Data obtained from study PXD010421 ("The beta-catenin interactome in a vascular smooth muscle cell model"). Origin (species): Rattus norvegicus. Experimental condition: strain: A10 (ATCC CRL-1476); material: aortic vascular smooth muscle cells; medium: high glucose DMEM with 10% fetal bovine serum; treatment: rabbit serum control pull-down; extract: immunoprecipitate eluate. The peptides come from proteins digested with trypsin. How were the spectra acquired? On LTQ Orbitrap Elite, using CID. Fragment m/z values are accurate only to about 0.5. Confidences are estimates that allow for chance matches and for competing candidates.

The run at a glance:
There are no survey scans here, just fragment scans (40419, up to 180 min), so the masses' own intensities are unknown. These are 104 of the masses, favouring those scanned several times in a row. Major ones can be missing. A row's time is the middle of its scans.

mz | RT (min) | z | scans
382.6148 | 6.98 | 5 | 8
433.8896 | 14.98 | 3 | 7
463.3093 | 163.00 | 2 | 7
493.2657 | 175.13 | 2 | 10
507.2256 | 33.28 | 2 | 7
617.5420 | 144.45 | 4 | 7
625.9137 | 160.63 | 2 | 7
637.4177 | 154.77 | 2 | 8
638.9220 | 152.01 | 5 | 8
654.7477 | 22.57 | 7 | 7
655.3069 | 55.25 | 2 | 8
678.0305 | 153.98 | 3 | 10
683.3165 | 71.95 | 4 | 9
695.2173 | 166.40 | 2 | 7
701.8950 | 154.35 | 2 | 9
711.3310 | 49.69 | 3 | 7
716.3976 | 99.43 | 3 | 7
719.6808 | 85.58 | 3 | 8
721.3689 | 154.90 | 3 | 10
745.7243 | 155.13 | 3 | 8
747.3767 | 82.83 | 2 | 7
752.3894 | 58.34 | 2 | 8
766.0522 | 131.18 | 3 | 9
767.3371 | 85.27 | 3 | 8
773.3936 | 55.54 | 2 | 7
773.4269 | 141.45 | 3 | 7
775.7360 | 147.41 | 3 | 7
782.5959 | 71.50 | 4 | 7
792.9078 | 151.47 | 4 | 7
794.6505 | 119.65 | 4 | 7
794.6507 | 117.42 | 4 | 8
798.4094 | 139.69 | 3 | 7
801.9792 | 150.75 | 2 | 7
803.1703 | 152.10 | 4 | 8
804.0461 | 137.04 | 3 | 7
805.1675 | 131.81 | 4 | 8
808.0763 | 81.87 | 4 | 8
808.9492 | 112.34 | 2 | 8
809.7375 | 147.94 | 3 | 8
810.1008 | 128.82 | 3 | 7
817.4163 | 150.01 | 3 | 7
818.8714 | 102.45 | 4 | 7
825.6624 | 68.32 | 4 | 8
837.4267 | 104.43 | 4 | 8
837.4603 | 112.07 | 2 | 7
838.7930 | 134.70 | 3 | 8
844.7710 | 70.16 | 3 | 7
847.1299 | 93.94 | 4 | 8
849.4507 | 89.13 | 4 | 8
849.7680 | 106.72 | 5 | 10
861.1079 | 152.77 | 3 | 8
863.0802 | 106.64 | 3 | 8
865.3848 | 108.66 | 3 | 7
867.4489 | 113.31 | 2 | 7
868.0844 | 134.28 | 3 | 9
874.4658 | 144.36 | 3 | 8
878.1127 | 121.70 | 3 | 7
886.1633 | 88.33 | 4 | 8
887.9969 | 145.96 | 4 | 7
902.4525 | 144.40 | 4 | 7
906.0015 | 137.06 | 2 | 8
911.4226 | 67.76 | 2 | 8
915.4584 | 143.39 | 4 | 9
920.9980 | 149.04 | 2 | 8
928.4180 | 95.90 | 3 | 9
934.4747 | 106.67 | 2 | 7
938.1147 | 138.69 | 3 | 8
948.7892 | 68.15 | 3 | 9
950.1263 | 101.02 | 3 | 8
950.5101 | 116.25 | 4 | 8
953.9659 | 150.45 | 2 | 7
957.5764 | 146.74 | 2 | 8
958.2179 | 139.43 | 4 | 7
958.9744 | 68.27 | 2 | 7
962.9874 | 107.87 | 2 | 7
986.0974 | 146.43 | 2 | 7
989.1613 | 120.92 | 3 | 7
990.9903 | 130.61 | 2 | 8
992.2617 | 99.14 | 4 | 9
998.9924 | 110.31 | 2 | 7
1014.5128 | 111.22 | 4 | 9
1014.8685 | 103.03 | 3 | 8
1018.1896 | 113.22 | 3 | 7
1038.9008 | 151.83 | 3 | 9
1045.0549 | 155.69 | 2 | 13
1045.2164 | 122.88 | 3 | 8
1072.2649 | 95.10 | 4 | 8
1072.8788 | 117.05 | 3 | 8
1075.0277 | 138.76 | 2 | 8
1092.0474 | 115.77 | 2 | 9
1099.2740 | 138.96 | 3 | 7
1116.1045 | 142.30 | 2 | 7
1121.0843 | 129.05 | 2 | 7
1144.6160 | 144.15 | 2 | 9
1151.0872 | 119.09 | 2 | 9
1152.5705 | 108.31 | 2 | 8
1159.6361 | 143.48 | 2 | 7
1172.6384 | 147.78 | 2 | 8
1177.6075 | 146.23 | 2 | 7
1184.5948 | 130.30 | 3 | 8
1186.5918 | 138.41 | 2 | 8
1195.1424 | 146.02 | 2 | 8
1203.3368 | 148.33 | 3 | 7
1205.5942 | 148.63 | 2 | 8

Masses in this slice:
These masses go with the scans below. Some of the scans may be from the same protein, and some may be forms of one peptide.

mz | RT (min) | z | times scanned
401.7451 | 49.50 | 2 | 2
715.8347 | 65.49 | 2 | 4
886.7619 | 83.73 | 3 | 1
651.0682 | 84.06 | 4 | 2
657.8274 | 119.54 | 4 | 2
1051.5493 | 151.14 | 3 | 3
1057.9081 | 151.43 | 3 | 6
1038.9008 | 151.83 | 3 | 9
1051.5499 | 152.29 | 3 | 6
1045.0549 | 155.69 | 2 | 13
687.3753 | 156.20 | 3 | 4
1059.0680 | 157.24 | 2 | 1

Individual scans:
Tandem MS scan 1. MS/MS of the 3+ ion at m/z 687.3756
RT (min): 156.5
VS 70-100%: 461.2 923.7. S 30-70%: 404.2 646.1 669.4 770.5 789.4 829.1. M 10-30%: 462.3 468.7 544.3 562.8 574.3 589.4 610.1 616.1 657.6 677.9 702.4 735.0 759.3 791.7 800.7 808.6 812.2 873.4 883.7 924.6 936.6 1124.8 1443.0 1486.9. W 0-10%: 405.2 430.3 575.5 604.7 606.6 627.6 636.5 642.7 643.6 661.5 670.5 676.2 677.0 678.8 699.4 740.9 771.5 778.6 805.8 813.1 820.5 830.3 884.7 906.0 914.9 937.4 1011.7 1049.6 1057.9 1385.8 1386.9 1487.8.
Peak assignments:
y3 404.2
y4 461.2
y5 574.3
y6 702.4
y7 789.4
y8 936.6
y9 1049.6
y10²⁺ 589.4
y11²⁺ 646.1
y13²⁺ 759.3
y14²⁺ 808.6
y15²⁺ 873.4
y16²⁺ 923.7
b5 544.3
b7 770.5
b8 883.7
b9 1011.7
b10 1124.8
b10²⁺ 562.8
b11²⁺ 636.5
b13 1486.9
b14²⁺ 800.7
b15²⁺ 829.1
y12-H2O 1385.8
b11-H2O²⁺ 627.6
b13-H2O²⁺ 735.0
b14-H2O²⁺ 791.7
y3 isotope 405.2
y4 isotope 462.3
y5 isotope 575.5
b7 isotope 771.5
b8 isotope 884.7
y8 isotope 937.4
y12-H2O isotope 1386.9
b13 isotope 1487.8
Likeliest peptide: DVTEVLILQLFSQIGPC[+57.0215]K, 0.99
Source protein: Nucleolysin TIAR (Tial1, A0A9K3Y710)

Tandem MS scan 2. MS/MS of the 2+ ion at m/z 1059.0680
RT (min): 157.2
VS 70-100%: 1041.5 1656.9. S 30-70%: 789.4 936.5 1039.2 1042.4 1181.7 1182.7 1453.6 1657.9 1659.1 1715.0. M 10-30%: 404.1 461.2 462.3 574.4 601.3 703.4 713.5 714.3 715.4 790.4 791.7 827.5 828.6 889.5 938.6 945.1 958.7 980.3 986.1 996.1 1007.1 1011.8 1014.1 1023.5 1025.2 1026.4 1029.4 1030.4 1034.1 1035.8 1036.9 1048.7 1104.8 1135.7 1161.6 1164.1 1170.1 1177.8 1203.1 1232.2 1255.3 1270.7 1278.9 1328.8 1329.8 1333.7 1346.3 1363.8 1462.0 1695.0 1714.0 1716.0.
Against scan 1, the neutral mass is about 57.02 Da heavier. The peaks in common include scan 1's y3, y4, y5, y7 and y8. Moved by the same mass: that scan's b5 to 601.3, b7 to 827.5, b10 to 1181.7.
Peak assignments:
y3 404.1
y4 461.2
y5 574.4
y7 789.4
y8 936.5
y10 1177.8
b5 601.3
b6 714.3
b7 827.5
b10 1181.7
b11 1328.8
b14 1656.9
b15 1714.0
y7 isotope 790.4
b10 isotope 1182.7
b11 isotope 1329.8
b14 isotope 1657.9
Likeliest peptide: [+57.0215]-DVTEVLILQLFSQIGPC[+57.0215]K, 0.75
Source protein: Nucleolysin TIAR (Tial1, A0A9K3Y710), if the peptide is right

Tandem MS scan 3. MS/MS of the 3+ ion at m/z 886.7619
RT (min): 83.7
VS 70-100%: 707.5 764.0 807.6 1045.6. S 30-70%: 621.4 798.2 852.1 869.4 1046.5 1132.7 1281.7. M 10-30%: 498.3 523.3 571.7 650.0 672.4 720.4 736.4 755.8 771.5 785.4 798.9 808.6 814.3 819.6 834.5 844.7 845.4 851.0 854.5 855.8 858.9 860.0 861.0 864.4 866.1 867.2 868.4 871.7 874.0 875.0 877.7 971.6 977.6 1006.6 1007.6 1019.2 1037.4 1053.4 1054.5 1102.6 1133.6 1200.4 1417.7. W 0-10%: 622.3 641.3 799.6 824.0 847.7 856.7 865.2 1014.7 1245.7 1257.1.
Peak assignments:
y7 819.6
y9 1045.6
y9²⁺ 523.3
y10 1132.7
y11 1245.7
y13 1417.7
b8²⁺ 498.3
b9²⁺ 571.7
b10²⁺ 621.4
b11²⁺ 650.0
b12²⁺ 707.5
b13²⁺ 764.0
b14²⁺ 807.6
b15²⁺ 855.8
b21²⁺ 1200.4
y9 isotope 1046.5
y10 isotope 1133.6
Likeliest peptide: DTSNH[+57.0215]FHVFVGDLSPEITTEDIK, 0.10; else DTSNHFH[+57.0215]VFVGDLSPEITTEDIK, 0.10; else [+57.0215]-DTSNHFHVFVGDLSPEITTEDIK, 0.05
Positional isomers that this scan does not fully resolve.
Source protein: Nucleolysin TIAR (Tial1, A0A9K3Y710), if the peptide is right

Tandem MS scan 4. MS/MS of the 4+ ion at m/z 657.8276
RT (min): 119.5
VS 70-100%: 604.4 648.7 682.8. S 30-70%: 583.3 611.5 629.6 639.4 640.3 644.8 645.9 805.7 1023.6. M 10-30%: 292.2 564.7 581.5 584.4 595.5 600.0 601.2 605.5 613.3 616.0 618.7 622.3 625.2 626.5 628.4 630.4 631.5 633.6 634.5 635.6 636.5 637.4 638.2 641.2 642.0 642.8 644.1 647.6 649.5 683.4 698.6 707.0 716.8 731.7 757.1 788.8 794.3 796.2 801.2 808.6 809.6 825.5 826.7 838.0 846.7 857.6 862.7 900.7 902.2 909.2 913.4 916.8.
Peak assignments:
y5 583.3
y6 698.6
y8 913.4
y11²⁺ 618.7
y14²⁺ 796.2
y15²⁺ 846.7
y21³⁺ 805.7
b16²⁺ 902.2
b18²⁺ 1023.6
y5 isotope 584.4
Likeliest peptide: ITHEVDELTQIIADVSQDPTLPR with a potassium ion in place of a proton (+37.956 Da) (unlocalised), 0.90
Source protein: RNA polymerase II subunit I (Polr2i, M0RCG9)

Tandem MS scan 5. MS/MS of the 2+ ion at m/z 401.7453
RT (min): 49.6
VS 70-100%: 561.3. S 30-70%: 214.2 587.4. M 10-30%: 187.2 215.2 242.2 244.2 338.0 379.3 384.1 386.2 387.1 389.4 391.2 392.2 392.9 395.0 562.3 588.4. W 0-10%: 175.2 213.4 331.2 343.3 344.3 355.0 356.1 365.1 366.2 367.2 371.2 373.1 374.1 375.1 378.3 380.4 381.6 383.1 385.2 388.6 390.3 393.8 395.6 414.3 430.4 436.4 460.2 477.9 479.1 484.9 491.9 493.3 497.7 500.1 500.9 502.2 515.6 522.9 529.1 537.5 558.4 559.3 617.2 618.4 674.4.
Peak assignments:
y2 244.2
y3 343.3
y4 414.3
y5 561.3
y6 674.4
y6²⁺ 338.0
b2 242.2
b4 460.2
b5 559.3
b3-H2O 371.2
a2 214.2
precursor-H2O²⁺ 392.9
y5 isotope 562.3
Likeliest peptide: [+57.0215]-ALFAVPK, 0.80
Source protein: Cleavage and polyadenylation specificity factor subunit 5 (Nudt21, Q4KM65), if the peptide is right

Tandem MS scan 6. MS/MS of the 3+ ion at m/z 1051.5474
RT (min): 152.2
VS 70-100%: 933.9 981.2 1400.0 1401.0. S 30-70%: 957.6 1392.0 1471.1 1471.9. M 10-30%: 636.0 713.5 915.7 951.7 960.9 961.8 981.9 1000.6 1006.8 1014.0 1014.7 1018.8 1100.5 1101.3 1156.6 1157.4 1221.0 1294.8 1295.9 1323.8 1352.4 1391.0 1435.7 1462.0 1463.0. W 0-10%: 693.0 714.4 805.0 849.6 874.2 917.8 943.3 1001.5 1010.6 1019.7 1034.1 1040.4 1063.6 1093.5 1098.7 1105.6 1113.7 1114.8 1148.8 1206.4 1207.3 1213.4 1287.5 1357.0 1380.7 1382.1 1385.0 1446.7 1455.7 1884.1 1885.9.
Peak assignments:
y6 713.5
y9 1000.6
y10 1113.7
y12 1323.8
y16²⁺ 849.6
y19²⁺ 1018.8
y20²⁺ 1100.5
y21²⁺ 1156.6
y23²⁺ 1294.8
y25²⁺ 1400.0
y26²⁺ 1435.7
y27²⁺ 1471.1
b11²⁺ 636.0
b12²⁺ 693.0
b13 1455.7
b17²⁺ 915.7
y22²⁺ or b23²⁺ 1221.0
y13 or b26-H2O²⁺ 1380.7
y6 isotope 714.4
y9 isotope 1001.5
Likeliest peptide: LVAAPLFELYDNAPGYGPIISSLPQLLSR plus a calcium ion in place of two protons (+37.947 Da), site not determined, 0.90
Source protein: Cleavage and polyadenylation specificity factor subunit 5 (Nudt21, Q4KM65)

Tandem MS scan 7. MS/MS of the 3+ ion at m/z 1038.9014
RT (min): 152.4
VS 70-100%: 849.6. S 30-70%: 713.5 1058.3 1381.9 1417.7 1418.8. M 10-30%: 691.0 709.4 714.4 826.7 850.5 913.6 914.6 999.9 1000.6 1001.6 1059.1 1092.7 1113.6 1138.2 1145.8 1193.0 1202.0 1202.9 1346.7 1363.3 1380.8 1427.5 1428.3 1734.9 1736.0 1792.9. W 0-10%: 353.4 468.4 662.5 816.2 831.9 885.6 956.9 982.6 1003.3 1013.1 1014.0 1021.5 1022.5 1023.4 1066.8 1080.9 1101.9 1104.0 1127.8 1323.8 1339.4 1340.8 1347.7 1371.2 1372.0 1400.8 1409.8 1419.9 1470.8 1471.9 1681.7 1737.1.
Against scan 6, the neutral mass is about 37.94 Da lighter. Shared peaks include that scan's y6, y9, y10, y12 and y16²⁺. Moved by the same mass, divided by the ion's charge: that scan's b13 to 1417.7, y19²⁺ to 999.9.
Peak assignments:
y6 713.5
y7 826.7
y8 913.6
y9 1000.6
y10 1113.6
y12 1323.8
y12²⁺ 662.5
y13 1380.8
y13²⁺ 691.0
y16²⁺ 849.6
y19²⁺ 999.9
b12 1346.7
b13 1417.7
b13²⁺ 709.4
b16 1734.9
b19²⁺ 1001.6
b20²⁺ 1058.3
b21²⁺ 1101.9
b27²⁺ 1427.5
b28²⁺ 1470.8
y9-H2O 982.6
b13-NH3 1400.8
b21-H2O²⁺ 1092.7
b27-H2O²⁺ 1418.8
y22²⁺ or b23²⁺ 1202.0
y6 isotope 714.4
b12 isotope 1347.7
b16 isotope 1736.0
Likeliest peptide: LVAAPLFELYDNAPGYGPIISSLPQLLSR, 0.90
Source protein: Cleavage and polyadenylation specificity factor subunit 5 (Nudt21, Q4KM65)

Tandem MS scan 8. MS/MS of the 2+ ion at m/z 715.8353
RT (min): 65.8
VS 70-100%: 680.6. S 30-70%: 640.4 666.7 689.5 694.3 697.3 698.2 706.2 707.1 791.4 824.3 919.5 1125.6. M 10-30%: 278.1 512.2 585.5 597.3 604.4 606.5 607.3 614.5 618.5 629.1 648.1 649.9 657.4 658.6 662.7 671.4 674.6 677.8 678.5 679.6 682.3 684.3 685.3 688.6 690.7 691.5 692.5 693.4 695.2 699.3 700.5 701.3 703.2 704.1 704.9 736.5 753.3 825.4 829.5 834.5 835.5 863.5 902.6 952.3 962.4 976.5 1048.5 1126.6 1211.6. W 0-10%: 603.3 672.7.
Peak assignments:
y4 512.2
y5 640.4
y6 753.3
y7 824.3
y8 952.3
b5 607.3
b7 791.4
b8 919.5
b9 1048.5
b10 1211.6
y7 isotope 825.4
Likeliest peptide: LFM[+15.9949]AQALQEYSN, 0.99
Source protein: Eukaryotic translation initiation factor 3 subunit H (Eif3h, Q6P9U8)

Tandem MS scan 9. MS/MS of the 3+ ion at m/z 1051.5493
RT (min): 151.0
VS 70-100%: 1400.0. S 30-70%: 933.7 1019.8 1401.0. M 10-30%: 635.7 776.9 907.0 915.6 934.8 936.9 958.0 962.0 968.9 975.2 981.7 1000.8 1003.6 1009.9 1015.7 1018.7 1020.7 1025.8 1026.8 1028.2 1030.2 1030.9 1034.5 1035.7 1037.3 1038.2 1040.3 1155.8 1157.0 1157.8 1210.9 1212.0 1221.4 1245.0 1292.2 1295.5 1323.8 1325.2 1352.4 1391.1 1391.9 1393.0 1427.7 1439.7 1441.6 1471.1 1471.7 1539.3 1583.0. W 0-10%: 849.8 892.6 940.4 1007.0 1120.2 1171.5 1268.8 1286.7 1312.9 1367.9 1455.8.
Peak assignments:
y12 1323.8
y16²⁺ 849.8
y22²⁺ 1221.4
y25²⁺ 1400.0
y27²⁺ 1471.1
b13 1455.8
b14²⁺ 776.9
b17²⁺ 915.6
Likeliest peptide: LVAAPLFELYDNAPGYGPIISSLPQLLSR with a calcium ion in place of two protons (+37.947 Da); the site is not settled, 0.30
Source protein: Cleavage and polyadenylation specificity factor subunit 5 (Nudt21, Q4KM65), if the peptide is right

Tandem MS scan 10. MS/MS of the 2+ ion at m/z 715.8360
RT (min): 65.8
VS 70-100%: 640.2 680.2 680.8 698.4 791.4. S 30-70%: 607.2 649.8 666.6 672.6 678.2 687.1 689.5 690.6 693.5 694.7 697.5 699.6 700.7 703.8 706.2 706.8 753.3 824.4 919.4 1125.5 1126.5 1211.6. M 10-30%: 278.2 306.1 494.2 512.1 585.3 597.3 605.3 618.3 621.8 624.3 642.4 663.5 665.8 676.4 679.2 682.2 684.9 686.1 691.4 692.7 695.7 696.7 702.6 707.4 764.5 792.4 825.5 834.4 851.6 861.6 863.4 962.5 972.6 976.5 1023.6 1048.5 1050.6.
Same precursor as scan 8 and at about the same time. Recurring here: that scan's b7, b8, b9, b10, y4, y5, y6 and y7.
Peak assignments:
y4 512.1
y5 640.2
y6 753.3
y7 824.4
y9 1023.6
b5 607.2
b6 678.2
b7 791.4
b8 919.4
b9 1048.5
b10 1211.6
y4-H2O 494.2
precursor-H2O²⁺ 706.8
b6 isotope 679.2
b7 isotope 792.4
y7 isotope 825.5
Likeliest peptide: LFM[+15.9949]AQALQEYSN, 0.99
Source protein: Eukaryotic translation initiation factor 3 subunit H (Eif3h, Q6P9U8)

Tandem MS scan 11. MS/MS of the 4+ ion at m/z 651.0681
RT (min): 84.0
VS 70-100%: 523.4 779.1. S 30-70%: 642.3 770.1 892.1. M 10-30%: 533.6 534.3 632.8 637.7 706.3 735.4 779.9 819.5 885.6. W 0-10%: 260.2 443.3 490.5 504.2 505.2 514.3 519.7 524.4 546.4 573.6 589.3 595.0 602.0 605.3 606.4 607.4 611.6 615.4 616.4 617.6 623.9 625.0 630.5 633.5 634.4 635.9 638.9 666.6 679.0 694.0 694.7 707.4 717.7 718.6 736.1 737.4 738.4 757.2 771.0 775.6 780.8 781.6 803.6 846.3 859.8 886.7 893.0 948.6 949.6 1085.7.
Peak assignments:
y2 260.2
y4 504.2
y5 605.3
y6 706.3
y7 819.5
y9²⁺ 523.4
b12²⁺ 679.0
b13²⁺ 735.4
b14²⁺ 779.1
b16²⁺ 892.1
b17³⁺ 632.8
b18³⁺ 666.6
b14-H2O²⁺ 770.1
y8 or b17²⁺ 948.6
y5 isotope 606.4
y6 isotope 707.4
Likeliest peptide: DTSNHFHVFVGDLSPEITTEDIK, 0.99
Source protein: Nucleolysin TIAR (Tial1, A0A9K3Y710)

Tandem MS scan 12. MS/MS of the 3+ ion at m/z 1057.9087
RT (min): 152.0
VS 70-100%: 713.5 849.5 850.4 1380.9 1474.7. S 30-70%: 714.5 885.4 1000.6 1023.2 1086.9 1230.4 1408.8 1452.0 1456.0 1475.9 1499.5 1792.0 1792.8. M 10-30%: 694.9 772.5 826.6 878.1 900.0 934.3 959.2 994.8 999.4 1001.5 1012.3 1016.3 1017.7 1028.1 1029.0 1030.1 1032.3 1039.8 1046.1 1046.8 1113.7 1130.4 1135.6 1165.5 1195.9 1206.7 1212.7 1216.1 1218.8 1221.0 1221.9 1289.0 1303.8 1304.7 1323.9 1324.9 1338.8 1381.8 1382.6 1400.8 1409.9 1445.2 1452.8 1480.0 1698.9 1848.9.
Peak assignments:
y6 713.5
y7 826.6
y9 1000.6
y10 1113.7
y12 1323.9
y13 1380.9
y14²⁺ 772.5
y16²⁺ 849.5
y17²⁺ 885.4
y27²⁺ 1452.0
b13 1474.7
b16 1792.0
b17 1848.9
b19²⁺ 1030.1
b20²⁺ 1086.9
b21²⁺ 1130.4
b23²⁺ 1230.4
b27²⁺ 1456.0
b28²⁺ 1499.5
y6 isotope 714.5
y9 isotope 1001.5
y13 isotope 1381.8
b13 isotope 1475.9
b16 isotope 1792.8
Likeliest peptide: [+57.0215]-LVAAPLFELYDNAPGYGPIISSLPQLLSR, 0.50; else LVAAPLFELYD[+57.0215]NAPGYGPIISSLPQLLSR, 0.10; else LVAAPLFE[+57.0215]LYDNAPGYGPIISSLPQLLSR, 0.10
Positional isomers that this scan does not fully resolve.
Source protein: Cleavage and polyadenylation specificity factor subunit 5 (Nudt21, Q4KM65), if the peptide is right

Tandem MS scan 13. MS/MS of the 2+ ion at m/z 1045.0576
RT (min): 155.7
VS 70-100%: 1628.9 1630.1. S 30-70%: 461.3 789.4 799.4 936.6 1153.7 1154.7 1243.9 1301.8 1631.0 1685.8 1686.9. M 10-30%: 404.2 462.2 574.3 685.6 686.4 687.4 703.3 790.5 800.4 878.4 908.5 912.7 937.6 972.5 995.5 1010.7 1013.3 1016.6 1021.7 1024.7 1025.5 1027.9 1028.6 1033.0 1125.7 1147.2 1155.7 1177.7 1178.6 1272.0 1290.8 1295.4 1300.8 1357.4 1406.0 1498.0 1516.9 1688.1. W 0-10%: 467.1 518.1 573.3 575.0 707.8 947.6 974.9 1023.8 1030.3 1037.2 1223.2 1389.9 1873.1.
Peak assignments:
y3 404.2
y4 461.3
y5 574.3
y7 789.4
y8 936.6
y10 1177.7
y11 1290.8
y13 1516.9
b5 573.3
b6 686.4
b7 799.4
b8 912.7
b10 1153.7
b11 1300.8
b14 1628.9
a10 1125.7
b6 isotope 687.4
y7 isotope 790.5
b7 isotope 800.4
y8 isotope 937.6
b14 isotope 1630.1
Likeliest peptide: [+57.0215]-DVTEALILQLFSQIGPC[+57.0215]K, 0.70
Source protein: a variant or close relative of Nucleolysin TIAR (Tial1, A0A9K3Y710), if the peptide is right

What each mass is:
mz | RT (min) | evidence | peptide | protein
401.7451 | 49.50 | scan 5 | [+57.0215]-ALFAVPK (uncertain) | Nudt21, if the peptide is right
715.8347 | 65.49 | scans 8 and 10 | LFM[+15.9949]AQALQEYSN | Eif3h
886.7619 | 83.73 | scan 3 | DTSNH[+57.0215]FHVFVGDLSPEITTEDIK (only a guess) | Tial1, if the peptide is right
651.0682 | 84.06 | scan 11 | DTSNHFHVFVGDLSPEITTEDIK | Tial1
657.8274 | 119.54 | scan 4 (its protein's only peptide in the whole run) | ITHEVDELTQIIADVSQDPTLPR + a potassium ion in place of a proton (+37.956 Da) (site open) | Polr2i (rests on one peptide)
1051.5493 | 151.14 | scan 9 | LVAAPLFELYDNAPGYGPIISSLPQLLSR and a calcium ion in place of two protons (+37.947 Da), position not fixed by the fragments (only a guess) | Nudt21, if the peptide is right
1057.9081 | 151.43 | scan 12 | [+57.0215]-LVAAPLFELYDNAPGYGPIISSLPQLLSR (only a guess) | Nudt21, if the peptide is right
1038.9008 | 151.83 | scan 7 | LVAAPLFELYDNAPGYGPIISSLPQLLSR | Nudt21
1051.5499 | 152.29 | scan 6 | LVAAPLFELYDNAPGYGPIISSLPQLLSR, carrying a calcium ion in place of two protons (+37.947 Da) at an undetermined site | Nudt21
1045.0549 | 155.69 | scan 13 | [+57.0215]-DVTEALILQLFSQIGPC[+57.0215]K (uncertain) | a variant or close relative of Tial1, if the peptide is right
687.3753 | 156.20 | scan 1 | DVTEVLILQLFSQIGPC[+57.0215]K | Tial1
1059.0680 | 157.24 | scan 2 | [+57.0215]-DVTEVLILQLFSQIGPC[+57.0215]K (uncertain) | Tial1, if the peptide is right

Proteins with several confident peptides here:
- Scans 1 and 11: 2 peptides of Nucleolysin TIAR (Tial1, A0A9K3Y710). These scans cover residues 19-36 and 109-131 of its 392 residues. Scans 2, 3 and 13 may belong here too.